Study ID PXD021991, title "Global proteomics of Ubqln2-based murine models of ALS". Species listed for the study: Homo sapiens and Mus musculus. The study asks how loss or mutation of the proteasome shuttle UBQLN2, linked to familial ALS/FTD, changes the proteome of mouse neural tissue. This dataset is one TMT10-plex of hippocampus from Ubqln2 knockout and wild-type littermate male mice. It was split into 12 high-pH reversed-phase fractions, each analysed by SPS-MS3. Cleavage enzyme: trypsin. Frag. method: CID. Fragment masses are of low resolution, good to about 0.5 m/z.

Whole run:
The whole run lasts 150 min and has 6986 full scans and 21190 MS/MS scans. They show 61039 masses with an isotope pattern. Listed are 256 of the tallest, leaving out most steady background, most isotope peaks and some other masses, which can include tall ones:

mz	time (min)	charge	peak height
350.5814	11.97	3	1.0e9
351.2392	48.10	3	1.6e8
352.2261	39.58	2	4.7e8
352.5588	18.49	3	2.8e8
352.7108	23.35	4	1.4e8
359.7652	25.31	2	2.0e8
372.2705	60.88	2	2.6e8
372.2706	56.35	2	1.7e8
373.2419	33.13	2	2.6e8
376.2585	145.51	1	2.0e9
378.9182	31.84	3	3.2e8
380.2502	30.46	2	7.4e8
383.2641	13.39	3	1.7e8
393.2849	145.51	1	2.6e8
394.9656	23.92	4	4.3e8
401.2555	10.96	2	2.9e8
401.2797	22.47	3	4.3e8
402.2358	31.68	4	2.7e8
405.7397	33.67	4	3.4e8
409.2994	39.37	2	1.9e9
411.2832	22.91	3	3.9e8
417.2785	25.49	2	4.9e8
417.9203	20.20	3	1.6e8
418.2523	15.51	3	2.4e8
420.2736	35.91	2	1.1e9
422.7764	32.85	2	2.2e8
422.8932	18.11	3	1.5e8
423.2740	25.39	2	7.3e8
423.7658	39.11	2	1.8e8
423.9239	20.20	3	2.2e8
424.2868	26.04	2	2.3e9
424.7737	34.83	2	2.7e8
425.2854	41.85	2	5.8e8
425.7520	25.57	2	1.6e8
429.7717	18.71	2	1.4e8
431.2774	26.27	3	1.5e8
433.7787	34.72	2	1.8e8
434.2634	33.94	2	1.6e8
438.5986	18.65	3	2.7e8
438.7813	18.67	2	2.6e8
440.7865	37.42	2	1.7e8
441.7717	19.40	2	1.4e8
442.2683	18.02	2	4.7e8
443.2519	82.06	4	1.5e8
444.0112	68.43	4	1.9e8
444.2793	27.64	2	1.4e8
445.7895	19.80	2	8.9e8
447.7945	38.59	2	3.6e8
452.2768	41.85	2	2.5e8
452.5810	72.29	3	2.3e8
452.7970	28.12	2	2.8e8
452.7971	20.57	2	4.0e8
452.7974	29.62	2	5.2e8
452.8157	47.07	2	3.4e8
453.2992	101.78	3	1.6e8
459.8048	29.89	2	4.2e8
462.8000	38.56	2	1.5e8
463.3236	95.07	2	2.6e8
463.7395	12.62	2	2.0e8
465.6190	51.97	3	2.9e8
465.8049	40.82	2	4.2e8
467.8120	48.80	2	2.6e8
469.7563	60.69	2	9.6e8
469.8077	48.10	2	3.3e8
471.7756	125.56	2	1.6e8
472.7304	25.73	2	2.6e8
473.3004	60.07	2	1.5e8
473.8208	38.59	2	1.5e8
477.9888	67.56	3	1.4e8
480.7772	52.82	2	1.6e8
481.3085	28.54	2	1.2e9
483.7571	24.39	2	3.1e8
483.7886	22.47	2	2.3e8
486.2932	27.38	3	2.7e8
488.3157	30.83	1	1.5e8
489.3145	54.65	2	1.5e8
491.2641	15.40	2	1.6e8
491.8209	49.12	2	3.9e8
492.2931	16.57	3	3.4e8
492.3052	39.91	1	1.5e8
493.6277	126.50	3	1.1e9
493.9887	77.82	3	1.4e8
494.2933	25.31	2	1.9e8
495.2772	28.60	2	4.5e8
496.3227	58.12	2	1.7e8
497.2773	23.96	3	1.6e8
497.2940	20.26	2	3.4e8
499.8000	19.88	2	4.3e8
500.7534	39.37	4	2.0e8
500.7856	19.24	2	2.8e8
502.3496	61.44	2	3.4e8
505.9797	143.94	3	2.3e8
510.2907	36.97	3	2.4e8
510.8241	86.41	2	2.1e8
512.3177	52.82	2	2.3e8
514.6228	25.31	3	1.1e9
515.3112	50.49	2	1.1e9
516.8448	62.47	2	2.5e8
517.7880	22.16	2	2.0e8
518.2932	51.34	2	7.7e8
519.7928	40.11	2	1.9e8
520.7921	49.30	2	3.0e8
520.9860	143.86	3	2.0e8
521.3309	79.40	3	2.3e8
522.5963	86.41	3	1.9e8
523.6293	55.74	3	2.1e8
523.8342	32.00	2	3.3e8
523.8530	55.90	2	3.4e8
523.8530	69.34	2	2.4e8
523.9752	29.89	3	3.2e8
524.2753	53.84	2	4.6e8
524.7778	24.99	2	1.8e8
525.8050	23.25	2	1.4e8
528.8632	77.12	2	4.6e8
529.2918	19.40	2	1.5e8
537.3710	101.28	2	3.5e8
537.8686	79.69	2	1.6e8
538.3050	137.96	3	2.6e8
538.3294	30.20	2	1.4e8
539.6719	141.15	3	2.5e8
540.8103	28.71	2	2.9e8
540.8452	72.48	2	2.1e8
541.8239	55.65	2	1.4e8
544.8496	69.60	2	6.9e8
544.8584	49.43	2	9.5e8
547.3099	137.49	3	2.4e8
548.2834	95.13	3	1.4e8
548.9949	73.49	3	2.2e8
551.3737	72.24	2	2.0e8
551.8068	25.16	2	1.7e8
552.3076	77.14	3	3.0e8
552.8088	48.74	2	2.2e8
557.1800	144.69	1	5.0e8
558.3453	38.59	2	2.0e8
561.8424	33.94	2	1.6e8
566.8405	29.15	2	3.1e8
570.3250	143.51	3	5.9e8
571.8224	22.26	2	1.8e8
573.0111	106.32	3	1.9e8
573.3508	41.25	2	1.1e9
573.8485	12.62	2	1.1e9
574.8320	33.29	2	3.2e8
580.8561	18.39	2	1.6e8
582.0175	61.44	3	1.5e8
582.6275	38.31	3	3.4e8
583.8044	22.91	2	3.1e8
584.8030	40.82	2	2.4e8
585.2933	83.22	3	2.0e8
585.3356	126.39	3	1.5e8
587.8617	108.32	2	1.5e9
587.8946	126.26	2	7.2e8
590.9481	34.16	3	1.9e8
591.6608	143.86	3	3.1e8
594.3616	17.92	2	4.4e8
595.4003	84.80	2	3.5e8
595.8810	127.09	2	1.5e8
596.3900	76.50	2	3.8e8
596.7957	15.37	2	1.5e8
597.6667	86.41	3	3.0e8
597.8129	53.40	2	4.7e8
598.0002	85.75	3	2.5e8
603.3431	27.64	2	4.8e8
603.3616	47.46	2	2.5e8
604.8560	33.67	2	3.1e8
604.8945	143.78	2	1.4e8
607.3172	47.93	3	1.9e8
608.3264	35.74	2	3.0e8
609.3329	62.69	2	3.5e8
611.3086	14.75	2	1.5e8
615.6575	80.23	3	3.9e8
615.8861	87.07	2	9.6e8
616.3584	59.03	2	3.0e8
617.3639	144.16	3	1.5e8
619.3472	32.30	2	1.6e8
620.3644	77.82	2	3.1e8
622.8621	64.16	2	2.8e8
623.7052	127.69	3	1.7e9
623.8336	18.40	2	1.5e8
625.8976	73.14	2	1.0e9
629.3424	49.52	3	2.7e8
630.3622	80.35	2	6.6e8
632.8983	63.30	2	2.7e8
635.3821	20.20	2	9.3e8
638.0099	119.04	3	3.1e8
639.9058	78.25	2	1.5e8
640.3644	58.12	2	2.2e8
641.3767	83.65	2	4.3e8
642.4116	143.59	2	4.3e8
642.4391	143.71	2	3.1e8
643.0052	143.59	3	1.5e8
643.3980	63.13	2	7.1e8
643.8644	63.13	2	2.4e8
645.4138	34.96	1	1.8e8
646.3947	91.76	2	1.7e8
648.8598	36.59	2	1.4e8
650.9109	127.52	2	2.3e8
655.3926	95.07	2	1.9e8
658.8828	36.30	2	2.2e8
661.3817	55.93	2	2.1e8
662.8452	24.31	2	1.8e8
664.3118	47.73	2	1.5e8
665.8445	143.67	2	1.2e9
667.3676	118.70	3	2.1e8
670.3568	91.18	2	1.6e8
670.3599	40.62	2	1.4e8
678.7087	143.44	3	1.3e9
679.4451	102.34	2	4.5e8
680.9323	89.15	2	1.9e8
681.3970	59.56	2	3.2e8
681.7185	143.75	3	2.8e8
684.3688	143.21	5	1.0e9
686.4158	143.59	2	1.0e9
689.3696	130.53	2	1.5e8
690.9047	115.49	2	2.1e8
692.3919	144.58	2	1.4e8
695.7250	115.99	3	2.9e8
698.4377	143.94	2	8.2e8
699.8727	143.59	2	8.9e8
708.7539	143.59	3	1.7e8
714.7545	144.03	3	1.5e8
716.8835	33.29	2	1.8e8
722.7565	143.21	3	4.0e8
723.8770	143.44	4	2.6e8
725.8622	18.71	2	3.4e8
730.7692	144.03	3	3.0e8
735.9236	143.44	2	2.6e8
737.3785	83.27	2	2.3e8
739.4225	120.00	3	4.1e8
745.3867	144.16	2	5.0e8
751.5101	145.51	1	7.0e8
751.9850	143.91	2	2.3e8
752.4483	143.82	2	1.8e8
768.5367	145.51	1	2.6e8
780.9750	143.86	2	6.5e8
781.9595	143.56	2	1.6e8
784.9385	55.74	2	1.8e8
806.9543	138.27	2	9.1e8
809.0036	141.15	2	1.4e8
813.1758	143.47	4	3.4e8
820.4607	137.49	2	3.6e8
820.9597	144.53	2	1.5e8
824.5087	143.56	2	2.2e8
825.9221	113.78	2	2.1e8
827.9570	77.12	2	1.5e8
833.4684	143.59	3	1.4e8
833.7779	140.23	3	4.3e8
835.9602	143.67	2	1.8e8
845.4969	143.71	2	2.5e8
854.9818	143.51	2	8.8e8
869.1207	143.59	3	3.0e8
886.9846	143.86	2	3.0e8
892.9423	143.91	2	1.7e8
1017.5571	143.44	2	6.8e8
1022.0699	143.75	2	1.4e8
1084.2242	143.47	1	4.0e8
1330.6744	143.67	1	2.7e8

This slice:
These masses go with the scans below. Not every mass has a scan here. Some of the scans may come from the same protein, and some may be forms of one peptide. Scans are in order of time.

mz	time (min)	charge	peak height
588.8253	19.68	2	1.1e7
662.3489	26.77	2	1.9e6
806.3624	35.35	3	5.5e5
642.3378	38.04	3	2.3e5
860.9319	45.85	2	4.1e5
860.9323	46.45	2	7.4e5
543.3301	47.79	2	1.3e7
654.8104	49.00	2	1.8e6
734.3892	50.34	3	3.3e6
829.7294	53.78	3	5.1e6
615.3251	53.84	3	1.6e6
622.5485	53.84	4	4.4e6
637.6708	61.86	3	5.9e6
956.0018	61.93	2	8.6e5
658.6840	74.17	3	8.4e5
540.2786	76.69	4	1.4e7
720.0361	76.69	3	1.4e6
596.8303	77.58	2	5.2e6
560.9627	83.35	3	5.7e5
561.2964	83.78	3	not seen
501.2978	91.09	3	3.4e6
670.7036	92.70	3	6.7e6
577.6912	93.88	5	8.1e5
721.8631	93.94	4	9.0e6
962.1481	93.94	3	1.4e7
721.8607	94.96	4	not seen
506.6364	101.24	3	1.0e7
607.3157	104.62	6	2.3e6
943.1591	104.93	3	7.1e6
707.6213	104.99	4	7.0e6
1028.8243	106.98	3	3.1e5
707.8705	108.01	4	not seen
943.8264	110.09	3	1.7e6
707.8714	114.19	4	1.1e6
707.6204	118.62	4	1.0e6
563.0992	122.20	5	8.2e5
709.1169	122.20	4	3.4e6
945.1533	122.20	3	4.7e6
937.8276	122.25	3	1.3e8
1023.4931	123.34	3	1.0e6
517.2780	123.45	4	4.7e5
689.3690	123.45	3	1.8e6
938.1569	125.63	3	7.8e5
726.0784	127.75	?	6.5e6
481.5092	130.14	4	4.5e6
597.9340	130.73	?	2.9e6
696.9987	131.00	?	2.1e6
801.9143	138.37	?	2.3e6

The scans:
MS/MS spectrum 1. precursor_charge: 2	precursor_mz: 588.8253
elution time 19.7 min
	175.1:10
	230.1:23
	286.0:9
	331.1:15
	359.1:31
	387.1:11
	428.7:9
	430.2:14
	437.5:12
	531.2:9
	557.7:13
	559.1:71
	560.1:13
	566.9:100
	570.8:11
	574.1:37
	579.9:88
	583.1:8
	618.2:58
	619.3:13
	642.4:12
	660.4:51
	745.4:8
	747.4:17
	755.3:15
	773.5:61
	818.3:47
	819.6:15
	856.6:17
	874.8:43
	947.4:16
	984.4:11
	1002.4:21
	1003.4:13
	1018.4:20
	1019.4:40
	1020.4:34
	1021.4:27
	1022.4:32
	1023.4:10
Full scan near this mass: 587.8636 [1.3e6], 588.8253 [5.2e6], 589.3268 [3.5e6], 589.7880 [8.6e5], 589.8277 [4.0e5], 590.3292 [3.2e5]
Proposed sequence: [+229.1629]-EAETLTQR [confident, 99%]
Fragment assignments:
mz,ion
175.1,y1+
286.0,y2-NH3+
331.1,a1+
359.1,b1+
387.1,y3-NH3+
430.2,b2+
531.2,a3+
559.1,b3+
560.1,b3+ iso1
579.9,precursor-H2O++
618.2,y5+
619.3,y5+ iso1
642.4,b4-H2O+
660.4,b4+
747.4,y6+
755.3,b5-H2O+
773.5,b5+
818.3,y7+
984.4,b7-H2O+
1002.4,b7+
1003.4,b7+ iso1

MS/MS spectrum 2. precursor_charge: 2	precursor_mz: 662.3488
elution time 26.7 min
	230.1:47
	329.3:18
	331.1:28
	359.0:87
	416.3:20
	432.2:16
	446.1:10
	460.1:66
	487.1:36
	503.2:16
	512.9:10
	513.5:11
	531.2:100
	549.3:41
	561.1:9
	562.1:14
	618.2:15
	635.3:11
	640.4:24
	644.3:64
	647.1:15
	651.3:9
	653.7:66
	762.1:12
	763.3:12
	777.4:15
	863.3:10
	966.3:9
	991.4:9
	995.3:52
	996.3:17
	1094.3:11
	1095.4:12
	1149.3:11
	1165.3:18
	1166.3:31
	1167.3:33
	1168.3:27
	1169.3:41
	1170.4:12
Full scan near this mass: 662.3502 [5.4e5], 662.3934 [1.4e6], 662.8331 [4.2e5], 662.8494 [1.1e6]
Proposed sequence: [+229.1629]-VSMSTAGQASR [probable, 90%]
Fragment assignments:
mz,ion
329.3,b1+
416.3,b2+
653.7,precursor-H2O++
777.4,y8+
863.3,b7+
991.4,b8+
995.3,y10+
996.3,y10+ iso1
1149.3,b10+

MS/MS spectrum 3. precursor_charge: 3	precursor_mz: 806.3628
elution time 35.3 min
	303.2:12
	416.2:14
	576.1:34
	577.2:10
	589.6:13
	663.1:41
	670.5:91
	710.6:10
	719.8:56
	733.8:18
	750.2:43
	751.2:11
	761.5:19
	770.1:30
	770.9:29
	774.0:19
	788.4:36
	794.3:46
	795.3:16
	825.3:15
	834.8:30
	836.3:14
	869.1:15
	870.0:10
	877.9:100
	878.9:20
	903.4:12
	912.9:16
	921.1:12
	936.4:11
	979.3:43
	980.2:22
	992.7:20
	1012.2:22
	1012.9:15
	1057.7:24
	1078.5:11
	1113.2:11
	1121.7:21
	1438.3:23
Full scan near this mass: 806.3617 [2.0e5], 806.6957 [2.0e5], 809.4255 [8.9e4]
Proposed sequence: [+229.1629]-C[+57.0215]ESQTTC[+57.0215]NEVTQSSC[+57.0215]IQR [confident, 99%]
Fragment assignments:
mz,ion
303.2,y2+
416.2,y3+
576.1,y4+
577.2,y4+ iso1
663.1,y5+
670.5,b9++
710.6,b10-H2O++
719.8,b10++
750.2,y6+
751.2,y6+ iso1
770.1,b11++
825.3,b12-H2O++
834.8,b12++
877.9,b13++
921.1,b14++
936.4,b6+
979.3,y8+
980.2,y8+ iso1
1057.7,b16++
1078.5,y9+
1121.7,b17++
1438.3,b10+

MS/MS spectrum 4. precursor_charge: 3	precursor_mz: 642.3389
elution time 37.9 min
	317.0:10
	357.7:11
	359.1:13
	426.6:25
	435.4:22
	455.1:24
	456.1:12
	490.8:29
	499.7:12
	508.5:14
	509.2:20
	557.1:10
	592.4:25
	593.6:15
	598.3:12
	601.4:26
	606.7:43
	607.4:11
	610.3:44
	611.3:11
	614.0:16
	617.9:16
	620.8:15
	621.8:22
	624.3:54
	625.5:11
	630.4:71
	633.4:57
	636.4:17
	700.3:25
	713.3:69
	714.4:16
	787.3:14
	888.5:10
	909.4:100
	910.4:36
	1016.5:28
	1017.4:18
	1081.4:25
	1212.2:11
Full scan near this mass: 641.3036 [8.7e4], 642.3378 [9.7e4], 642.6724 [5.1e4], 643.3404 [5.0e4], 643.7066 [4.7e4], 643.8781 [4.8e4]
Proposed sequence: [+229.1629]-QN[+0.9840]QVSTQPVPQEPSR [possible, 60%]; [+229.1629]-Q[+0.9840]NQVSTQPVPQEPSR [unlikely, 25%]; [+229.1629]-QNQ[+0.9840]VSTQPVPQEPSR [unlikely, 15%]
Too few site-determining ions to place the modification firmly.
Fragment assignments for the first candidate:
mz,ion
359.1,y3+
455.1,y8++ or b2-H2O+
499.7,b7-H2O++
509.2,b7++
557.1,b8++
601.4,b3+
606.7,b9++
636.4,precursor-H2O+++
700.3,b4+
713.3,y6+
714.4,y6+ iso1
787.3,b5+
888.5,b6+
909.4,y8+
910.4,y8+ iso1
1016.5,b7+
1017.4,b7+ iso1

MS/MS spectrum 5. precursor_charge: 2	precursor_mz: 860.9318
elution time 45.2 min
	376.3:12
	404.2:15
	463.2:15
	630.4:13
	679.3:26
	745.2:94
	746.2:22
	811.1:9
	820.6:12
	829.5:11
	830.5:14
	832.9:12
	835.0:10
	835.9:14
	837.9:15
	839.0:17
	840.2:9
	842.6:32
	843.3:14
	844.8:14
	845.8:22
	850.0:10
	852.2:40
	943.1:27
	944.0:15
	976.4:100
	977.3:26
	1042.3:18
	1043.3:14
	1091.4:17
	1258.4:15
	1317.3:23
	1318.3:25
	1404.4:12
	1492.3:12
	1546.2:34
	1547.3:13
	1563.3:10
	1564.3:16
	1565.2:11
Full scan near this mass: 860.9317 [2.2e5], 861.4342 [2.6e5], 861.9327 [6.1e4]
Proposed sequence: [+229.1629]-SSPEDVVVTN[+0.9840]SSNR [confident, 98%]
Fragment assignments:
mz,ion
376.3,y3+ or a2+
404.2,b2+
463.2,y4+
630.4,b4+
679.3,y6+
745.2,b5+
746.2,b5+ iso1
852.2,precursor-H2O++
976.4,y9+
977.3,y9+ iso1
1042.3,b8+
1043.3,b8+ iso1
1091.4,y10+
1258.4,b10+
1317.3,y12+
1404.4,y13+

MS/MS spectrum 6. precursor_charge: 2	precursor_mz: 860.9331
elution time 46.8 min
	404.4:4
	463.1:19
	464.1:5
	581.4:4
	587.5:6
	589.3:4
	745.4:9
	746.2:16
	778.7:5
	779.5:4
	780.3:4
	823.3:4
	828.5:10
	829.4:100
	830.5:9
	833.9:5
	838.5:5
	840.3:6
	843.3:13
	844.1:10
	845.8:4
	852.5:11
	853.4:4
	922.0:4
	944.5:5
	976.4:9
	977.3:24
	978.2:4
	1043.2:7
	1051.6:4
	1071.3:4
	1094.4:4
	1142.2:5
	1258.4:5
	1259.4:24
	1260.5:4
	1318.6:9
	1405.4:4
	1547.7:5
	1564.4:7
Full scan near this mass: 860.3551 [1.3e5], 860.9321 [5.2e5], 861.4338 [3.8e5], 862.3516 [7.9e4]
Proposed sequence: [+229.1629]-SSPEDVVVTN[+0.9840]SSNR [unlikely, 35%]
Fragment assignments:
mz,ion
463.1,y4+
464.1,y4+ iso1
745.4,b5+
976.4,y9+
1258.4,b10+

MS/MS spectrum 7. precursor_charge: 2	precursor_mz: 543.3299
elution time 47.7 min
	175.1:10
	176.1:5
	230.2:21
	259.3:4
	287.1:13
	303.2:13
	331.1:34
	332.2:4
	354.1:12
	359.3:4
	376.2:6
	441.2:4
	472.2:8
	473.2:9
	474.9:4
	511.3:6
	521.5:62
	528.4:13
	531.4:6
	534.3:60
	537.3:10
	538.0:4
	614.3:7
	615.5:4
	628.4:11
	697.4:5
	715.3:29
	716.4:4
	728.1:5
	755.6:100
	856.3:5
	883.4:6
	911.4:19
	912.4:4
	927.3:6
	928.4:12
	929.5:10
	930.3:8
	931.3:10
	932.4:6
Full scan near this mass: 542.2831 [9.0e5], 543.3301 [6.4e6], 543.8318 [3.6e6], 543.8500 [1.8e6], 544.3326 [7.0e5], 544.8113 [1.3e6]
Proposed sequence: [+229.1629]-TPSISPVR [probable, 90%]
Fragment assignments:
mz,ion
175.1,y1+
303.2,a1+
331.1,b1+
354.1,y3-NH3+
441.2,y4-NH3+
534.3,precursor-H2O++
628.4,b4+
697.4,b5-H2O+
715.3,b5+
716.4,b5+ iso1
755.6,y7+
883.4,a7+
911.4,b7+
912.4,b7+ iso1

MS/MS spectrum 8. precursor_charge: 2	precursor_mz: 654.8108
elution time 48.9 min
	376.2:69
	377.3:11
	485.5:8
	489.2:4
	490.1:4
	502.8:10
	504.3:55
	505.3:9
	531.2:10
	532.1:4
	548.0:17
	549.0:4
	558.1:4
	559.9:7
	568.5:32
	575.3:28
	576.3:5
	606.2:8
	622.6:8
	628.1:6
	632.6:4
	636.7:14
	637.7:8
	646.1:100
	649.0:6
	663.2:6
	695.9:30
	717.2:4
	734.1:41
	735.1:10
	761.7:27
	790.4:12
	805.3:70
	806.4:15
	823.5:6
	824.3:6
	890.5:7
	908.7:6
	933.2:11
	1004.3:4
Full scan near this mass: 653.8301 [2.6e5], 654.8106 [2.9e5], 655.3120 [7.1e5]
Proposed sequence: [+42.0106]-MMNEDAAQK[+229.1629] [confident, 99%]
Fragment assignments:
mz,ion
376.2,y1+
377.3,y1+ iso1
502.8,y7++
504.3,y2+
505.3,y2+ iso1
531.2,b4-NH3+
532.1,b4-NH3+ iso1
548.0,b4+
549.0,b4+ iso1
558.1,y3-NH3+
568.5,y8++
575.3,y3+
576.3,y3+ iso1
663.2,b5+
717.2,b6-NH3+
734.1,b6+
735.1,b6+ iso1
805.3,b7+
806.4,b7+ iso1
890.5,y6+
933.2,b8+
1004.3,y7+

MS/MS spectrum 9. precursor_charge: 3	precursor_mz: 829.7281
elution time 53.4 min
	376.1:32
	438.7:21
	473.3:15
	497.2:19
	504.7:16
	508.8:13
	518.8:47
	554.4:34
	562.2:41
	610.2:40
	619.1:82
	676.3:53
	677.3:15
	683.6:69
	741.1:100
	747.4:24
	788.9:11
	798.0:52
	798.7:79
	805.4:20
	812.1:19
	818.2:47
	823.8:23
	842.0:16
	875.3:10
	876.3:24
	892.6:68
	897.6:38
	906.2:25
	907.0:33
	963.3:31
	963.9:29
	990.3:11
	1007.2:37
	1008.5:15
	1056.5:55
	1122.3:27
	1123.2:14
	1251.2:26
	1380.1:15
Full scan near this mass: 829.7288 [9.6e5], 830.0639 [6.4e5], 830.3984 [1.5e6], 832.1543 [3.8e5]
Proposed sequence: [+229.1629]-PAVIHEC[+57.0215]AEEDDSENGEK[+229.1629] [confident, 99%]
Fragment assignments:
mz,ion
376.1,y1+
438.7,b6++
497.2,b3+
518.8,b7++
554.4,b8++
562.2,y3+
610.2,b4+
619.1,b9++
676.3,y4+
677.3,y4+ iso1
683.6,b10++
741.1,b11++
747.4,b5+
798.7,b12++
805.4,y5+
823.8,precursor-H2O+++
842.0,b13++
875.3,y6-NH3+
876.3,b6+
906.2,b14++
963.3,b15++
990.3,y7-NH3+
1007.2,y7+
1008.5,a7+
1056.5,b17++
1122.3,y8+
1123.2,y8+ iso1
1251.2,y9+

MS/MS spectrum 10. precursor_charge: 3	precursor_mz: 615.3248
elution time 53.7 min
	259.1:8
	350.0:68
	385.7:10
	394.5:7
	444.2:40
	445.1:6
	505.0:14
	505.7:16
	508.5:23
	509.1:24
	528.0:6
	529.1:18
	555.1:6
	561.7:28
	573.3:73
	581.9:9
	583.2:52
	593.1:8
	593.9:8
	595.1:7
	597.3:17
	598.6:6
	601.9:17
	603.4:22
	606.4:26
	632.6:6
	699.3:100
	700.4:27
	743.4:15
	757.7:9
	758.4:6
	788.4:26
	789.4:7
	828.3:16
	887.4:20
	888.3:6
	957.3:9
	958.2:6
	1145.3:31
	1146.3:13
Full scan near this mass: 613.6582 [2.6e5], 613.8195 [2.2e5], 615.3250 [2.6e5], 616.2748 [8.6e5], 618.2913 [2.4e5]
Proposed sequence: [+229.1629]-EAVSTAVEEPPTTQR [confident, 99%]
Fragment assignments:
mz,ion
350.0,y6++
444.2,b7++
505.0,y4+
509.1,b8++
529.1,b3+
555.1,y10-H2O++
573.3,b9++
699.3,y6+
700.4,y6+ iso1
743.4,y14++
788.4,b6+
789.4,b6+ iso1
828.3,y7+
887.4,b7+
888.3,b7+ iso1
957.3,y8+
958.2,y8+ iso1
1145.3,b9+
1146.3,b9+ iso1

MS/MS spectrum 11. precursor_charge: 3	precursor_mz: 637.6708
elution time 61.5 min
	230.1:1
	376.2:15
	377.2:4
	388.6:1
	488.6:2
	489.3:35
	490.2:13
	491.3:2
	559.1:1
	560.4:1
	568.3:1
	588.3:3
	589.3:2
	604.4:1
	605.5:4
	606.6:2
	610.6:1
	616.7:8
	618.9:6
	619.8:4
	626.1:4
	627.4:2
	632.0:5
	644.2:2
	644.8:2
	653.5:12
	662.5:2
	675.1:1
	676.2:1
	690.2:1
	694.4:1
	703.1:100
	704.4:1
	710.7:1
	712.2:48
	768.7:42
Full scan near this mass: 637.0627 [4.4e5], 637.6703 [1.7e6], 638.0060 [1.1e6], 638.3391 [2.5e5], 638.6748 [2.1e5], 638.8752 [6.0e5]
Proposed sequence: [+229.1629]-NDETESTETSVLK[+229.1629] [probable, 90%]
Fragment assignments:
mz,ion
376.2,y1+
377.2,y1+ iso1
489.3,y2+
490.2,y2+ iso1
618.9,b9++
653.5,y10-H2O++ or b10-H2O++
703.1,b11-H2O++
712.2,b11++
768.7,b12++

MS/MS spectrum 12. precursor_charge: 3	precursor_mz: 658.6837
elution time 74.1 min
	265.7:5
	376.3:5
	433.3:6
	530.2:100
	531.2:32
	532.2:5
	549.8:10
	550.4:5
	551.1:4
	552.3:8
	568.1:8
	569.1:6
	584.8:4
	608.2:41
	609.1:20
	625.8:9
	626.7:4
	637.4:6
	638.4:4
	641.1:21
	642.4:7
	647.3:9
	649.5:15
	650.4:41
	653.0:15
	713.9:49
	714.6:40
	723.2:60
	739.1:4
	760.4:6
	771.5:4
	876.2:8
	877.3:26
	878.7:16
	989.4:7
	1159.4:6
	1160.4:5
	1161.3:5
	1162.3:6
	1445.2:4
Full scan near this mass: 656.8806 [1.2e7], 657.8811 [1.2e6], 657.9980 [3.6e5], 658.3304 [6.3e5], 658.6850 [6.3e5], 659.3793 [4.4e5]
Proposed sequence: [+229.1629]-MADSGGQPQLTQ[+0.9840]PGK[+229.1629] [likely, 65%]; [+229.1629]-MADSGGQ[+0.9840]PQLTQPGK[+229.1629] [unlikely, 15%]; [+229.1629]-MADSGGQPQ[+0.9840]LTQPGK[+229.1629] [unlikely, 15%]
Too few site-determining ions to place the modification firmly.
Fragment assignments for the first candidate:
mz,ion
265.7,y3++
376.3,y1+
433.3,y2+
530.2,y3+
531.2,y3+ iso1
549.8,y8++
551.1,b9++
608.2,b10++
641.1,y4-H2O+
649.5,b11-H2O++
713.9,b12-H2O++
723.2,b12++
760.4,y5+
771.5,b13++
876.2,b7+

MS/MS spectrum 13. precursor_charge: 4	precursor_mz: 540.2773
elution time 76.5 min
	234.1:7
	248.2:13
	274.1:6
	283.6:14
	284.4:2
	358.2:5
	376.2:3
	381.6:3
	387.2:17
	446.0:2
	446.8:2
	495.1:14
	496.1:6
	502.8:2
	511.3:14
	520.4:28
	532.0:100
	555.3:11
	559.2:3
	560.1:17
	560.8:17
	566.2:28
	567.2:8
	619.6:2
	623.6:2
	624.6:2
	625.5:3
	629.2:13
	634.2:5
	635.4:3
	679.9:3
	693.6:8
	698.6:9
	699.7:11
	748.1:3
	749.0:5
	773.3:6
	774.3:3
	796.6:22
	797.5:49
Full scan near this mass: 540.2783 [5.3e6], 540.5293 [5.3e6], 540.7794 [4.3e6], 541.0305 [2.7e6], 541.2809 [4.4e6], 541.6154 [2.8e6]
Proposed sequence: [+229.1629]-QHAPVEIDEHPC[+57.0215]IEVR [confident, 99%]
Fragment assignments:
mz,ion
248.2,b2++
274.1,y2+
283.6,b3++
358.2,b1+
387.2,y6++
495.1,b2+
496.1,b2+ iso1
502.8,b7++
511.3,y8-H2O++
520.4,y8++
532.0,y13+++
555.3,y14+++
560.1,b8++
566.2,b3+
567.2,b3+ iso1
629.2,b14+++
634.2,y10++
693.6,b10++
698.6,y11++
773.3,y6+
774.3,y6+ iso1
796.6,y13++

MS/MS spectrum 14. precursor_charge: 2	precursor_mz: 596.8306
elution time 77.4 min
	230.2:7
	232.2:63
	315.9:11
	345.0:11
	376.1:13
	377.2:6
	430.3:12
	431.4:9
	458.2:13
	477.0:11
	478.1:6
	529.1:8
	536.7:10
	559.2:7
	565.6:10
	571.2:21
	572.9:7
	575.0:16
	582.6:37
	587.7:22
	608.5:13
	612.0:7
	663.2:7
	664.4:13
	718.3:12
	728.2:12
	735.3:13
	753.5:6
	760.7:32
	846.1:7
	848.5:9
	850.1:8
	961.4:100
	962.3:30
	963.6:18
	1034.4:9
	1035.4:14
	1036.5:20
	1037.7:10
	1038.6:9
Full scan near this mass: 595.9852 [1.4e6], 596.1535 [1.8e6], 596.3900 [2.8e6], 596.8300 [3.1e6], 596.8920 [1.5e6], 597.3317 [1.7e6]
Proposed sequence: [+229.1629]-DLIFQDGR [confident, 99%]
Fragment assignments:
mz,ion
232.2,y2+
345.0,b1+
430.3,a2+
458.2,b2+
571.2,b3+
587.7,precursor-H2O++
718.3,b4+
735.3,y6+
846.1,b5+
848.5,y7+
961.4,b6+
962.3,b6+ iso1

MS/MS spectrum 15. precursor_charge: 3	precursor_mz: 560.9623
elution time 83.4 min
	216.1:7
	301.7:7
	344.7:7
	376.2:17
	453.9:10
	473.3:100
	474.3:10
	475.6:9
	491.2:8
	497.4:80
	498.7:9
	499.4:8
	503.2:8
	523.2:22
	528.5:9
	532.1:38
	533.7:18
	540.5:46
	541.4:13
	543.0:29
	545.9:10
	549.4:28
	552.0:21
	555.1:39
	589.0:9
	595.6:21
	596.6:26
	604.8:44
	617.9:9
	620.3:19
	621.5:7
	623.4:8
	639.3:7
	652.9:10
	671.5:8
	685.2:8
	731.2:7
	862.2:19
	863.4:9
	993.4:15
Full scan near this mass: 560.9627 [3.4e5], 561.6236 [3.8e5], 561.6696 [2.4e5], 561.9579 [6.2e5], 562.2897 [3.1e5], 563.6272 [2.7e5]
Proposed sequence: [+229.1629]-GSVEEMMSQPK[+229.1629] [confident, 99%]
Fragment assignments:
mz,ion
344.7,y4++
376.2,y1+
473.3,y2+
474.3,y2+ iso1
475.6,y6++
497.4,b7++
540.5,y7++ or b8++
555.1,precursor-H2O+++
604.8,y8++ or b9++
731.2,b5+
862.2,b6+
993.4,b7+

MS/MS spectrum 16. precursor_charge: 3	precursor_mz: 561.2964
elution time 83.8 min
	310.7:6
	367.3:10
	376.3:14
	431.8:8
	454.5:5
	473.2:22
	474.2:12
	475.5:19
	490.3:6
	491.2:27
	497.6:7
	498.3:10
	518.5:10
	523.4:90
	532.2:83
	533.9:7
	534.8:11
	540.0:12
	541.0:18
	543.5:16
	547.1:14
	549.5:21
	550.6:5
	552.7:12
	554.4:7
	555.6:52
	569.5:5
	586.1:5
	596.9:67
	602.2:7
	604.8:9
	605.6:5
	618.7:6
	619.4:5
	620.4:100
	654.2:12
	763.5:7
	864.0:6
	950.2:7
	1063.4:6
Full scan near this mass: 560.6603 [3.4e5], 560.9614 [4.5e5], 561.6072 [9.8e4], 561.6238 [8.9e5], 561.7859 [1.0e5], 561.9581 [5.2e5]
Proposed sequence: [+229.1629]-GSVEEMMSQPK[+229.1629] as its M+1 isotope [likely, 70%]
Fragment assignments:
mz,ion
376.3,y1+
431.8,b6++
473.2,y2+ or b3+
475.5,y6++
540.0,y7++
541.0,b8++
602.2,b4+
604.8,y8++ or b9++
654.2,y9++

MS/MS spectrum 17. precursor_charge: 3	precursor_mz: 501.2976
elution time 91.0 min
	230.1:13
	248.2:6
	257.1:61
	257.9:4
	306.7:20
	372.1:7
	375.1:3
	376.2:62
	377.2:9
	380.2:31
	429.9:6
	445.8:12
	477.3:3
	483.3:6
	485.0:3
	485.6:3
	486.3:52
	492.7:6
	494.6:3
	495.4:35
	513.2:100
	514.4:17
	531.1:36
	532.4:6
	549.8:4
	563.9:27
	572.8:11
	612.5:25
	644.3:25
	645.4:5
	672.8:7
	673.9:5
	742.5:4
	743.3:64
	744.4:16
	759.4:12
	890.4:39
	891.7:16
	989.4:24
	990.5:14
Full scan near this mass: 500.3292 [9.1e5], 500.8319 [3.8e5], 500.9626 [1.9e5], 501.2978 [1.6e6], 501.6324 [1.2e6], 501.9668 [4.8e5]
Proposed sequence: [+229.1629]-EGDIVFVHK[+229.1629] [confident, 99%]
Fragment assignments:
mz,ion
257.1,y2++
306.7,y3++
372.1,b5++
376.2,y1+
377.2,y1+ iso1
380.2,y4++
429.9,y5++
445.8,b6++
477.3,y6-H2O++
486.3,y6++
513.2,y2+
514.4,y2+ iso1
531.1,b3+
563.9,b8++
572.8,y8++
612.5,y3+
644.3,b4+
645.4,b4+ iso1
742.5,y4-NH3+
743.3,b5+
744.4,b5+ iso1
759.4,y4+
890.4,b6+
989.4,b7+
990.5,b7+ iso1

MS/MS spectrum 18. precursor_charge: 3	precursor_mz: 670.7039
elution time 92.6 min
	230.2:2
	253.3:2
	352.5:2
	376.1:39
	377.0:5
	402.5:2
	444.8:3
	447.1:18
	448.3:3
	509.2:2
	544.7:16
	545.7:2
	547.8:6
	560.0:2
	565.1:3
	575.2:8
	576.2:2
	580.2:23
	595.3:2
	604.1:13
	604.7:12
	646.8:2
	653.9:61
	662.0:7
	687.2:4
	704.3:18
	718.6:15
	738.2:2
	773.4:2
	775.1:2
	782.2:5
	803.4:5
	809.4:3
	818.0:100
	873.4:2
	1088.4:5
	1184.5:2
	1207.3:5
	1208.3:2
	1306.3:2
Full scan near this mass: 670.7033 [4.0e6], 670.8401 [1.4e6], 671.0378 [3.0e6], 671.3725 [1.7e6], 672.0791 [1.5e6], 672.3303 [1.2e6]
Proposed sequence: [+229.1629]-STAASGTTMGLVEQAK[+229.1629] [probable, 90%]
Fragment assignments:
mz,ion
376.1,y1+
377.0,y1+ iso1
444.8,b8-H2O++
447.1,y2+
448.3,y2+ iso1
544.7,y8-NH3++
547.8,b10++
575.2,y3+
576.2,y3+ iso1
604.1,b11++
653.9,y10++ or b12++
704.3,y4+ or b6+
718.6,b13++
773.4,b14-H2O++
782.2,b14++
803.4,y5+
818.0,b15++
1207.3,b11+
1208.3,b11+ iso1

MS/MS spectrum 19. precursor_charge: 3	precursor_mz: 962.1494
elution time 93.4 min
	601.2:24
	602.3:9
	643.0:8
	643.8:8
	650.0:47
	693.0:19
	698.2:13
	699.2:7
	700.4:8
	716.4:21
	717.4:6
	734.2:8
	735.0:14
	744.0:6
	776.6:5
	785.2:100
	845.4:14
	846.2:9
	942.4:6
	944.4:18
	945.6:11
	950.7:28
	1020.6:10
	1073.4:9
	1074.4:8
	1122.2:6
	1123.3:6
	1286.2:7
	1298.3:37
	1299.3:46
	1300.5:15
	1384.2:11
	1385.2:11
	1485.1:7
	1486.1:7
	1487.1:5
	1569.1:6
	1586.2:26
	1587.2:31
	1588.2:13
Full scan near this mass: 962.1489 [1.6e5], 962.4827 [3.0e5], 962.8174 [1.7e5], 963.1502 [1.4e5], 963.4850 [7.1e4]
Proposed sequence: [+229.1629]-TQDQQEYYVTTPGAEVEDPQK[+229.1629] [probable, 90%]
Fragment assignments:
mz,ion
601.2,y3+
602.3,y3+ iso1
650.0,y10++
693.0,b9++
698.2,y4-H2O+
700.4,y11++
716.4,y4+
717.4,y4+ iso1
734.2,b10-H2O++
785.2,b11-H2O++
845.4,y5+
846.2,y5+ iso1
942.4,b6-NH3+
944.4,y6+
945.6,y6+ iso1
1020.6,b16++
1073.4,y7+
1074.4,y7+ iso1
1122.2,b7+
1298.3,y10+

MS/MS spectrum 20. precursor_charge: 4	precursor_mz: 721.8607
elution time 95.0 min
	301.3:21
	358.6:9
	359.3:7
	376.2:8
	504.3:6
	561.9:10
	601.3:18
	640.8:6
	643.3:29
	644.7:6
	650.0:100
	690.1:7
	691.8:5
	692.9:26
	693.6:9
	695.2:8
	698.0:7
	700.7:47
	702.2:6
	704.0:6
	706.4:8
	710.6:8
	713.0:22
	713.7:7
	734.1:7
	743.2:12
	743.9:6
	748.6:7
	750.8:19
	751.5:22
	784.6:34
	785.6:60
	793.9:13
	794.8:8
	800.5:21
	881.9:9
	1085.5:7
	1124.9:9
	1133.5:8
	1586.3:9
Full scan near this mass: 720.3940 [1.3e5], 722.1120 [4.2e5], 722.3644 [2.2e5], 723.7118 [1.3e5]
The same neutral mass as scan 19, in a different charge state, but 2 min later. The peaks in common include scan 19's b9++, y3+, y10++ and y11++.
Proposed sequence: [+229.1629]-TQDQQEYYVTTPGAEVEDPQK[+229.1629] [confident, 99%]
Fragment assignments:
mz,ion
301.3,y3++
358.6,y4++
376.2,y1+
504.3,y2+
561.9,b7++
601.3,y3+
640.8,y10-H2O++
643.3,b8++
650.0,y10++
692.9,b9++
700.7,y11++
702.2,b4+
734.1,b10-H2O++
743.2,b10++
750.8,y12++
784.6,b11-H2O++
793.9,b11++
800.5,y13++
881.9,y14++
1085.5,b17++
1133.5,b18-H2O++

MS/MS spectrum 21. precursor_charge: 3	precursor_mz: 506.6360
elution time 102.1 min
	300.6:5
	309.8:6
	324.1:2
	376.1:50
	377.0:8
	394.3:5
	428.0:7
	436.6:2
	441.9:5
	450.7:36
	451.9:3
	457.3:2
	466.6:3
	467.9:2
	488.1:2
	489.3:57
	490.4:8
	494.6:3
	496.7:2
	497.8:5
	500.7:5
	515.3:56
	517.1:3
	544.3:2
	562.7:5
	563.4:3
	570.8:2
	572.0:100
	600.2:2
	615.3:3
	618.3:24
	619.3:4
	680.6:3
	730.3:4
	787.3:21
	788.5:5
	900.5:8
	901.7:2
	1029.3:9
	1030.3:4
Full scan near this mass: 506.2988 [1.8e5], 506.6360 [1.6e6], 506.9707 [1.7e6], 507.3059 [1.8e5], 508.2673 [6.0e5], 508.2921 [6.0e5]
Proposed sequence: [+229.1629]-INSAN[+0.9840]GLEIK[+229.1629] [confident, 98%]
Fragment assignments:
mz,ion
309.8,y3++
376.1,y1+
377.0,y1+ iso1
394.3,b6++
450.7,b7++
457.3,b2+
489.3,y2+
490.4,y2+ iso1
515.3,b8++
544.3,b3+
562.7,b9-H2O++
572.0,b9++
600.2,y3-H2O+
615.3,b4+
618.3,y3+
619.3,y3+ iso1
730.3,b5+
787.3,b6+
900.5,b7+
901.7,b7+ iso1
1029.3,b8+
1030.3,b8+ iso1

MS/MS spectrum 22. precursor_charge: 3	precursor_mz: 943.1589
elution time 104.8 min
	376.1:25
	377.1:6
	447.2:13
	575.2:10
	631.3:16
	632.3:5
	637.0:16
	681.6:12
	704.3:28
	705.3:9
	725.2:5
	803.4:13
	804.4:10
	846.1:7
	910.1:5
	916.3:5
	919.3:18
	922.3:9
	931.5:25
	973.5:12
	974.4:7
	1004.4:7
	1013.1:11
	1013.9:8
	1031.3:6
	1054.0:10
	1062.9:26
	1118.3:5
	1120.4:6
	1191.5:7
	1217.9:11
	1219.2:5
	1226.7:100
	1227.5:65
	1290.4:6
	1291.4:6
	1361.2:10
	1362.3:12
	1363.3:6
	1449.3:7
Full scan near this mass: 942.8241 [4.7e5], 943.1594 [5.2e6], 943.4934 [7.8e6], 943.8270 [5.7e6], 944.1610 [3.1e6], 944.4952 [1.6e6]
Compared with scan 18, this peptide measures about 817.37 Da heavier. Recurring here: scan 18's y1+, y2+, y3+ and y5+. Moved by the same mass, divided by the ion's charge: that scan's b11++ to 1013.1 (b19++ here), b15++ to 1226.7 (b23++ here).
Proposed sequence: [+229.1629]-QTTAPATMSTAASGTTM[+15.9949]GLVEQAK[+229.1629] [probable, 95%]
Fragment assignments:
mz,ion
376.1,y1+
377.1,y1+ iso1
447.2,y2+
575.2,y3+
631.3,b4+
632.3,b4+ iso1
681.6,b12++
704.3,y4+
705.3,y4+ iso1
803.4,y5+
916.3,y6+
919.3,b17-H2O++ or b17-NH3++
973.5,y7+
974.4,y7+ iso1
1013.1,b19++
1031.3,b8+
1054.0,b20-H2O++ or b20-NH3++
1062.9,b20++
1120.4,y8+
1226.7,b23++

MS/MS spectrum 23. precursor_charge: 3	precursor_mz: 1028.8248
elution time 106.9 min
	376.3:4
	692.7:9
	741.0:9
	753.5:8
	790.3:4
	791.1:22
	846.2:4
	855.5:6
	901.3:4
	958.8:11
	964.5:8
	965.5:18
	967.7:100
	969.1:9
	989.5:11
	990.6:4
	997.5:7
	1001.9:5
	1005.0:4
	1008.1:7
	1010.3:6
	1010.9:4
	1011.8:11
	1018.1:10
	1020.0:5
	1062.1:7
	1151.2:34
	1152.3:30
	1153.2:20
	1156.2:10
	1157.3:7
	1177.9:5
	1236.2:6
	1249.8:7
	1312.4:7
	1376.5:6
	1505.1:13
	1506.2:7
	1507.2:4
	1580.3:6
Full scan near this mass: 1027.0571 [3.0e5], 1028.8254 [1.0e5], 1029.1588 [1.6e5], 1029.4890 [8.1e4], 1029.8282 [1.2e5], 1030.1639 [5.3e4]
Proposed sequence: [+229.1629]-EEVTM[+15.9949]QGMPQEPVNIEDGDNYSK[+229.1629] [likely, 65%]; [+229.1629]-EEVTMQGM[+15.9949]PQEPVNIEDGDNYSK[+229.1629] [unlikely, 25%]
Too few site-determining ions to place the modification firmly.
Fragment assignments for the first candidate:
mz,ion
376.3,y1+
692.7,y10++
753.5,b11++
790.3,y12++
855.5,y5+
958.8,y15-H2O++ or y15-NH3++
967.7,y15++
1151.2,b8+
1152.3,b8+ iso1
1249.8,y20++
1376.5,b10+

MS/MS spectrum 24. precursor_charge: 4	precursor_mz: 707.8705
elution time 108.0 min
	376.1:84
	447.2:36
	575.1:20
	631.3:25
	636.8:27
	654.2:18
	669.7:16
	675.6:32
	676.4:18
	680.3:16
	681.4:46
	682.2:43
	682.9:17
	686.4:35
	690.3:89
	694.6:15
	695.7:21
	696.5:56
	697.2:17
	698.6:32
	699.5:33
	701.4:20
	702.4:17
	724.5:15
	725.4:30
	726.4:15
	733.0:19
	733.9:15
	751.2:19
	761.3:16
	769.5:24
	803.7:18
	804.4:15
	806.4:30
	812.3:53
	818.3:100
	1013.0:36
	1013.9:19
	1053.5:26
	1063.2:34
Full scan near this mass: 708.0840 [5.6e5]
Proposed sequence: [+229.1629]-QTTAPATMSTAASGTTM[+15.9949]GLVEQAK[+229.1629] as its M+1 isotope [likely, 75%]; [+229.1629]-QTTAPATM[+15.9949]STAASGTTMGLVEQAK[+229.1629] as its M+1 isotope [unlikely, 15%]
Too few site-determining ions to place the modification firmly.
Fragment assignments for the first candidate:
mz,ion
376.1,y1+
447.2,y2+
575.1,y3+
631.3,b4+
681.4,b12++
690.3,y11++
769.5,y13++
803.7,b15++ or y5+
1013.0,b19++
1053.5,b20-H2O++

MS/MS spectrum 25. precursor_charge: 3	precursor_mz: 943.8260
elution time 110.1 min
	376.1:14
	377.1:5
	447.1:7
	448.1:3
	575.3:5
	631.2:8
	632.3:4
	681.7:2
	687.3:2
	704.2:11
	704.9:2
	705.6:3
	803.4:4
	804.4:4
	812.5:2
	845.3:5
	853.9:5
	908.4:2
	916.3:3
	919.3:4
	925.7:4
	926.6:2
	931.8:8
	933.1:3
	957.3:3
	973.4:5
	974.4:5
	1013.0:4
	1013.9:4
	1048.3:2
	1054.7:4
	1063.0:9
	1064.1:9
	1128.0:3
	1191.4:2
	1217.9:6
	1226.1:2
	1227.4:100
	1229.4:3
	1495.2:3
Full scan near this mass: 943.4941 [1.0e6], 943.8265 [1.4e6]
Proposed sequence: none found

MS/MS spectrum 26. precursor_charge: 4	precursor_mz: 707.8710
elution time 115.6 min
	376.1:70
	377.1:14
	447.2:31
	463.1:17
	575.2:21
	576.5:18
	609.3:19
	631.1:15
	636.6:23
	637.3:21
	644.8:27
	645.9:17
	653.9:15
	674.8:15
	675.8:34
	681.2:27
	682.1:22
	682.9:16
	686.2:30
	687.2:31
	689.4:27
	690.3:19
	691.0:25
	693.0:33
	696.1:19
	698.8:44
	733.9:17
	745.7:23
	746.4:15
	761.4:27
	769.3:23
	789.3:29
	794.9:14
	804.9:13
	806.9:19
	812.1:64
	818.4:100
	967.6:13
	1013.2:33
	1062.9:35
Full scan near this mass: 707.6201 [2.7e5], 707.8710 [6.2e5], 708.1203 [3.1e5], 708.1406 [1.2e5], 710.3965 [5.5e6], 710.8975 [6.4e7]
Proposed sequence: [+229.1629]-QTTAPATMSTAASGTTM[+15.9949]GLVEQAK[+229.1629] as its M+1 isotope [likely, 65%]; [+229.1629]-QTTAPATM[+15.9949]STAASGTTMGLVEQAK[+229.1629] as its M+1 isotope [unlikely, 20%]
Too few site-determining ions to place the modification firmly.
Fragment assignments for the first candidate:
mz,ion
376.1,y1+
377.1,y1+ iso1
447.2,y2+
575.2,y3+
631.1,b4+
681.2,b12++
686.2,y4-H2O+
733.9,y12++
769.3,y13++
794.9,b15-H2O++
804.9,y14++
1013.2,b19++
1062.9,b20++

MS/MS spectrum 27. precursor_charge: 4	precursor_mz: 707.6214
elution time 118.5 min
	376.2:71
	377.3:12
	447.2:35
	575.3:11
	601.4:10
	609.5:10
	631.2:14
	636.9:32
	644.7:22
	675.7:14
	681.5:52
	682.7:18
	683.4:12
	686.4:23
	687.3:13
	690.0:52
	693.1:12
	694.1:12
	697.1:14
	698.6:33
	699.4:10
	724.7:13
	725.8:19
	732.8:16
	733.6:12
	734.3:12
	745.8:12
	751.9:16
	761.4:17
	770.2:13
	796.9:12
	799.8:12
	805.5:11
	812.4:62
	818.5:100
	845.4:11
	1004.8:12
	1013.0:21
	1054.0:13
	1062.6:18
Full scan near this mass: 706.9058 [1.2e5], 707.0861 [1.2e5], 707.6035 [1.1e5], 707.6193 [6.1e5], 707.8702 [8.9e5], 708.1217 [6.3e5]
Same neutral mass as scan 22, at another charge, but 14 min later. A modification may sit on another residue here, which would move the fragments between the two sites. Recurring here: that scan's b4+, b19++, b20++, y1+, y2+ and y3+.
Proposed sequence: [+229.1629]-QTTAPATM[+15.9949]STAASGTTMGLVEQAK[+229.1629] [likely, 65%]; [+229.1629]-QTTAPATMSTAASGTTM[+15.9949]GLVEQAK[+229.1629] [unlikely, 25%]
Too few site-determining ions to place the modification firmly.
Fragment assignments for the first candidate:
mz,ion
376.2,y1+
377.3,y1+ iso1
447.2,y2+
575.3,y3+
631.2,b4+
686.4,y4-H2O+
687.3,y4-H2O+ iso1
725.8,y12++
732.8,b13++
761.4,y13++ or b14++
796.9,y14++
812.4,b15++
1013.0,b19++
1062.6,b20++

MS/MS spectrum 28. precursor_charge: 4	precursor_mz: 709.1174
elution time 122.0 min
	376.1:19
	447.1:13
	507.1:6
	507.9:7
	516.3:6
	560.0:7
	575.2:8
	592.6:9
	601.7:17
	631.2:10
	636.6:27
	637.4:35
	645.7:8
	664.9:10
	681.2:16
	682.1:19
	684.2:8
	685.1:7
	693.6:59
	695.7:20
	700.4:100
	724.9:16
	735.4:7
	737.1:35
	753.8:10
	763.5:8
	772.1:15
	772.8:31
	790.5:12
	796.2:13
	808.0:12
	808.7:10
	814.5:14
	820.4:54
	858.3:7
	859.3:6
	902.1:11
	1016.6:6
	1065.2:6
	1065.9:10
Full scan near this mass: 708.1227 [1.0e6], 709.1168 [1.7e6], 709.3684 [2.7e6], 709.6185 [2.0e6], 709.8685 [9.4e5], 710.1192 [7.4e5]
Compared with scan 22, the neutral mass is about 5.99 Da heavier. The peaks in common include that scan's b4+, b12++, y1+, y2+ and y3+.
Proposed sequence: [+229.1629]-QTTAPATMSTAASGTTMGLVEQAK[+229.1629] with a sodium ion in place of a proton (+21.982 Da); the site is not settled [probable, 90%]
Fragment assignments:
mz,ion
376.1,y1+
447.1,y2+
575.2,y3+
631.2,b4+
645.7,b11++
664.9,y10++
681.2,b12++
693.6,y11++
724.9,b13++
737.1,y12++
763.5,y13-H2O++
772.8,y13++
808.0,y14++
858.3,y15++
902.1,y16++

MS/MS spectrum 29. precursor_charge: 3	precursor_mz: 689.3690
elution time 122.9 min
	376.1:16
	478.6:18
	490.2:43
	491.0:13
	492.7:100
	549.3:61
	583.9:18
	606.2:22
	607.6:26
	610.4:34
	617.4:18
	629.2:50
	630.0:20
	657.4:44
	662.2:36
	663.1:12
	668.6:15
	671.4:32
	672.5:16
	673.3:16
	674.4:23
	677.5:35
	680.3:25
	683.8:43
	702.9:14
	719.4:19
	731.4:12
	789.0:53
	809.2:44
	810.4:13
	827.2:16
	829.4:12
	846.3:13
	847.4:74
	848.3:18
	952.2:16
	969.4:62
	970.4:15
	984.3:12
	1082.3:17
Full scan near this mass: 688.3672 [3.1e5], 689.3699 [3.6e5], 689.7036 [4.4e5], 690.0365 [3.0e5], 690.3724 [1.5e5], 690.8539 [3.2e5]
Proposed sequence: [+229.1629]-AAAYLQHLC[+57.0215]FGDNK[+229.1629] [confident, 99%]
Fragment assignments:
mz,ion
376.1,y1+
490.2,y2+
491.0,y2+ iso1
492.7,b7++
549.3,b8++
606.2,b4+
610.4,y8++
629.2,b9++
662.2,y4+
663.1,y4+ iso1
674.4,y9++
702.9,b10++
719.4,b5+
731.4,b11++
789.0,b12++
809.2,y5+
810.4,y5+ iso1
846.3,b13++
847.4,b6+
848.3,b6+ iso1
969.4,y6+
970.4,y6+ iso1
984.3,b7+
1082.3,y7+

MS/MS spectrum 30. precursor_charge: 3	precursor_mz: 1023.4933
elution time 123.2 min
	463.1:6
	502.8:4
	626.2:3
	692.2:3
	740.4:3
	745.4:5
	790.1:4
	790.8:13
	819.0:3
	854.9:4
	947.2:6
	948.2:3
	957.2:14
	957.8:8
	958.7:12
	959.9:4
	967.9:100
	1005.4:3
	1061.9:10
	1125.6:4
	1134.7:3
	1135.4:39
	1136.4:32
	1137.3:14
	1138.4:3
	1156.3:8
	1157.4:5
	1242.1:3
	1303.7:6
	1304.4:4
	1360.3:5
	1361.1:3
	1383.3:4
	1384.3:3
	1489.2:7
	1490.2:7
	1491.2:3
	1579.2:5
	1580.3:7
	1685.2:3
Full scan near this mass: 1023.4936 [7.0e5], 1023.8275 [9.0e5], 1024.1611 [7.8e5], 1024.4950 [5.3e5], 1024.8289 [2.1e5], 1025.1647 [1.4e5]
Proposed sequence: [+229.1629]-EEVTMQGMPQEPVNIEDGDNYSK[+229.1629] [probable, 90%]
Fragment assignments:
mz,ion
463.1,y2+
626.2,y3+
692.2,y10++
740.4,y4+
745.4,b11++
790.8,y12++
819.0,b5+
854.9,y13++
947.2,b6+
948.2,b6+ iso1
957.2,b15++
958.7,y15-NH3++ or y15-H2O++
967.9,y15++
1061.9,y17++
1125.6,y18++
1135.4,b8+
1136.4,b8+ iso1
1156.3,y8+
1157.4,y8+ iso1
1303.7,b21++
1360.3,b10+
1361.1,b10+ iso1
1383.3,y10+
1384.3,y10+ iso1

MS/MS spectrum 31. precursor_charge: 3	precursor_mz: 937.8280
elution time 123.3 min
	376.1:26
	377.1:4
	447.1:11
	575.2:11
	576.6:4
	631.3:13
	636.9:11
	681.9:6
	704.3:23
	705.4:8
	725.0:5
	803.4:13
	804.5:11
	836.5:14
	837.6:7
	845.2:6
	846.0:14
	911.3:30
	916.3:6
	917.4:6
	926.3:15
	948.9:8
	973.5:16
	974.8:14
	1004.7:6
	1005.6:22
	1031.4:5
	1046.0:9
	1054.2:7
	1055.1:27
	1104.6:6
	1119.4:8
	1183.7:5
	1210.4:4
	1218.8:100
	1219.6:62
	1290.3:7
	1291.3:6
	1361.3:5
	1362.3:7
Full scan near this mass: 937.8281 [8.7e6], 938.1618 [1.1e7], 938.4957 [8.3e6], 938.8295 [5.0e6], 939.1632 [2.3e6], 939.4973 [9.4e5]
Against scan 22, this peptide measures about 15.99 Da lighter. Recurring here: scan 22's b8+, y1+, y2+, y3+, y4+, y5+, y6+ and y7+. Shifted by that mass, divided by the ion's charge: scan 22's b23++ to 1218.8, y8+ to 1104.6.
Proposed sequence: [+229.1629]-QTTAPATMSTAASGTTMGLVEQAK[+229.1629] [confident, 99%]
Fragment assignments:
mz,ion
376.1,y1+
377.1,y1+ iso1
447.1,y2+
575.2,y3+
631.3,b4+
704.3,y4+
705.4,y4+ iso1
725.0,b13++
803.4,y5+
911.3,b17-H2O++
916.3,y6+
973.5,y7+
1031.4,b8+
1046.0,b20-H2O++ or b20-NH3++
1104.6,y8+
1218.8,b23++

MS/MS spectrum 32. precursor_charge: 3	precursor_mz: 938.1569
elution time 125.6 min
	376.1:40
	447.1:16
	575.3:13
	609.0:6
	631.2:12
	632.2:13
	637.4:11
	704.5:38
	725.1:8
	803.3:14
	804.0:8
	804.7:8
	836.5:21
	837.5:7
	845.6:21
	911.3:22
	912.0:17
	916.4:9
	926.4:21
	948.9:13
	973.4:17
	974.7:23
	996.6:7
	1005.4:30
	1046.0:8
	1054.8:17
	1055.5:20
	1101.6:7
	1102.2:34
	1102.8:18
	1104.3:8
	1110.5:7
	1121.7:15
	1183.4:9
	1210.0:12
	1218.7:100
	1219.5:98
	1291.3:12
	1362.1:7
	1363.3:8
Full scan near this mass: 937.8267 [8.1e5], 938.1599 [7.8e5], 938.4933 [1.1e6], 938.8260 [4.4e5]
Against scan 31, the neutral mass is about 0.99 Da heavier. Recurring here: that scan's y1+, y2+, y3+, y4+, y5+, y6+, y7+ and y8+.
Proposed sequence: [+229.1629]-Q[+0.9840]TTAPATMSTAASGTTMGLVEQAK[+229.1629] [likely, 75%]; [+229.1629]-QTTAPATMSTAASGTTMGLVEQAK[+229.1629] as its M+1 isotope [unlikely, 5%]
Fragment assignments for the first candidate:
mz,ion
376.1,y1+
447.1,y2+
575.3,y3+
632.2,b4+
704.5,y4+
725.1,b13++
803.3,y5+
804.7,b15++
845.6,b16-H2O++
911.3,b17-H2O++
916.4,y6+
948.9,b18++
973.4,y7+
996.6,b19-H2O++
1005.4,b19++
1046.0,b20-H2O++
1054.8,b20++
1102.2,b9-NH3+
1104.3,y8+
1110.5,b21-H2O++
1183.4,b22++
1210.0,b23-H2O++
1218.7,b23++ or y23-H2O++
1291.3,b11+

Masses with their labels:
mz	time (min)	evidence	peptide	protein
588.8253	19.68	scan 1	[+229.1629]-EAETLTQR	Myh14
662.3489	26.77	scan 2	[+229.1629]-VSMSTAGQASR	Sh3rf1
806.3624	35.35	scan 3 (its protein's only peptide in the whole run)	[+229.1629]-C[+57.0215]ESQTTC[+57.0215]NEVTQSSC[+57.0215]IQR	Ank2 (rests on one peptide)
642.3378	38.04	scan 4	[+229.1629]-QN[+0.9840]QVSTQPVPQEPSR (site uncertain)	Ctnnd2
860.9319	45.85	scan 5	[+229.1629]-SSPEDVVVTN[+0.9840]SSNR	Ank2
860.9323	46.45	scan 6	[+229.1629]-SSPEDVVVTN[+0.9840]SSNR (only a guess)	Ank2, if the peptide is right
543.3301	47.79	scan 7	[+229.1629]-TPSISPVR	Ctnnd2
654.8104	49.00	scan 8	[+42.0106]-MMNEDAAQK[+229.1629]	Ank2
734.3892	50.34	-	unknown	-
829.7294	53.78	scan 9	[+229.1629]-PAVIHEC[+57.0215]AEEDDSENGEK[+229.1629]	Ank2
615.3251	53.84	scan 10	[+229.1629]-EAVSTAVEEPPTTQR	Ank2
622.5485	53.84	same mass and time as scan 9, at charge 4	[+229.1629]-PAVIHEC[+57.0215]AEEDDSENGEK[+229.1629]	Ank2
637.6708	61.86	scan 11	[+229.1629]-NDETESTETSVLK[+229.1629]	Ank2
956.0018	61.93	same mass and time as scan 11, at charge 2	[+229.1629]-NDETESTETSVLK[+229.1629]	Ank2
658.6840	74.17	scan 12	[+229.1629]-MADSGGQPQLTQ[+0.9840]PGK[+229.1629] (site uncertain)	Ndrg2
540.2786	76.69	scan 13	[+229.1629]-QHAPVEIDEHPC[+57.0215]IEVR	Ank2
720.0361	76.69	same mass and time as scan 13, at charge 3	[+229.1629]-QHAPVEIDEHPC[+57.0215]IEVR	Ank2
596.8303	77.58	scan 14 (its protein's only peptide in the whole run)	[+229.1629]-DLIFQDGR	Rasgef1a (rests on one peptide)
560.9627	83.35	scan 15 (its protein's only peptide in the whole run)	[+229.1629]-GSVEEMMSQPK[+229.1629]	Tex2 (rests on one peptide)
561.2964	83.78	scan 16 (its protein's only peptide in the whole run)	[+229.1629]-GSVEEMMSQPK[+229.1629] as its M+1 isotope (uncertain)	Tex2, if the peptide is right (rests on one peptide)
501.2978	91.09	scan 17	[+229.1629]-EGDIVFVHK[+229.1629]	Sh3rf1 (or a close relative)
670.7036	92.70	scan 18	[+229.1629]-STAASGTTMGLVEQAK[+229.1629]	Camk2b
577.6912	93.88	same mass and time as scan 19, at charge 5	[+229.1629]-TQDQQEYYVTTPGAEVEDPQK[+229.1629]	Ank2
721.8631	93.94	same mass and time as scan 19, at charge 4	[+229.1629]-TQDQQEYYVTTPGAEVEDPQK[+229.1629]	Ank2
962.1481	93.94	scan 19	[+229.1629]-TQDQQEYYVTTPGAEVEDPQK[+229.1629]	Ank2
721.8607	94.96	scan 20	[+229.1629]-TQDQQEYYVTTPGAEVEDPQK[+229.1629]	Ank2
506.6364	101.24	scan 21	[+229.1629]-INSAN[+0.9840]GLEIK[+229.1629]	Lsamp
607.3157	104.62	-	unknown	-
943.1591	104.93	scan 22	[+229.1629]-QTTAPATMSTAASGTTM[+15.9949]GLVEQAK[+229.1629]	Camk2b
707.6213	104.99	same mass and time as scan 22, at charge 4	[+229.1629]-QTTAPATMSTAASGTTM[+15.9949]GLVEQAK[+229.1629]	Camk2b
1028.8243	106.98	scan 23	[+229.1629]-EEVTM[+15.9949]QGMPQEPVNIEDGDNYSK[+229.1629] (site uncertain)	Ank2
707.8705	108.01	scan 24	[+229.1629]-QTTAPATMSTAASGTTM[+15.9949]GLVEQAK[+229.1629] as its M+1 isotope (site uncertain)	Camk2b
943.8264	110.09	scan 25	unknown	-
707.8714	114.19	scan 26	[+229.1629]-QTTAPATMSTAASGTTM[+15.9949]GLVEQAK[+229.1629] as its M+1 isotope (site uncertain)	Camk2b
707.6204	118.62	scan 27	[+229.1629]-QTTAPATM[+15.9949]STAASGTTMGLVEQAK[+229.1629] (site uncertain)	Camk2b
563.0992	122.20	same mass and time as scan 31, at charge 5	[+229.1629]-QTTAPATMSTAASGTTMGLVEQAK[+229.1629]	Camk2b
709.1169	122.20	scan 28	[+229.1629]-QTTAPATMSTAASGTTMGLVEQAK[+229.1629] plus a sodium ion in place of a proton (+21.982 Da), site not determined	Camk2b
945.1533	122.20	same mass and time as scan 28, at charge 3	[+229.1629]-QTTAPATMSTAASGTTMGLVEQAK[+229.1629], carrying a sodium ion in place of a proton (+21.982 Da) at an undetermined site	Camk2b
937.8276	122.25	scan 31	[+229.1629]-QTTAPATMSTAASGTTMGLVEQAK[+229.1629]	Camk2b
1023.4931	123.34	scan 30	[+229.1629]-EEVTMQGMPQEPVNIEDGDNYSK[+229.1629]	Ank2
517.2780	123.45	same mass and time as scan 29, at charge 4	[+229.1629]-AAAYLQHLC[+57.0215]FGDNK[+229.1629]	Ctnnd2 (or a close relative)
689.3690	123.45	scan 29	[+229.1629]-AAAYLQHLC[+57.0215]FGDNK[+229.1629]	Ctnnd2 (or a close relative)
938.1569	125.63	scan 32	[+229.1629]-Q[+0.9840]TTAPATMSTAASGTTMGLVEQAK[+229.1629] (uncertain)	Camk2b, if the peptide is right
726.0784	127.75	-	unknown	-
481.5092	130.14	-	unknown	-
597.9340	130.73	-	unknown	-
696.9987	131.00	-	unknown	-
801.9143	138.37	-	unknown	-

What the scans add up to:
- Scans 2 and 17: 2 peptides of E3 ubiquitin-protein ligase SH3RF1 (Sh3rf1, Q69ZI1). These scans cover residues 523-533 and 856-864 of its 892 residues. 1 of the peptides could also come from a close relative.
- Scans 4, 7 and 29: 3 peptides of Catenin delta-2 (Ctnnd2, O35927). These scans cover residues 567-580, 1078-1085 and 1159-1173 of its 1247 residues. 1 of the peptides could also come from a close relative.
- Scans 5, 8, 9, 10, 11, 13, 19, 20, 23 and 30: 8 peptides of Ankyrin-2 (Ank2, Q8C8R3). These scans cover residues 1-9, 1443-1455, 1571-1586, 2521-2538, 2923-2936, 3173-3187, 3708-3728 and 3857-3879 of its 3898 residues. Scan 6 may belong here too.
- Scans 18, 22, 24, 26, 27, 28 and 31: 2 peptides of Calcium/calmodulin-dependent protein kinase type II subunit beta (Camk2b, P28652). These scans cover residues 319-342 of its 542 residues. Scan 32 may belong here too.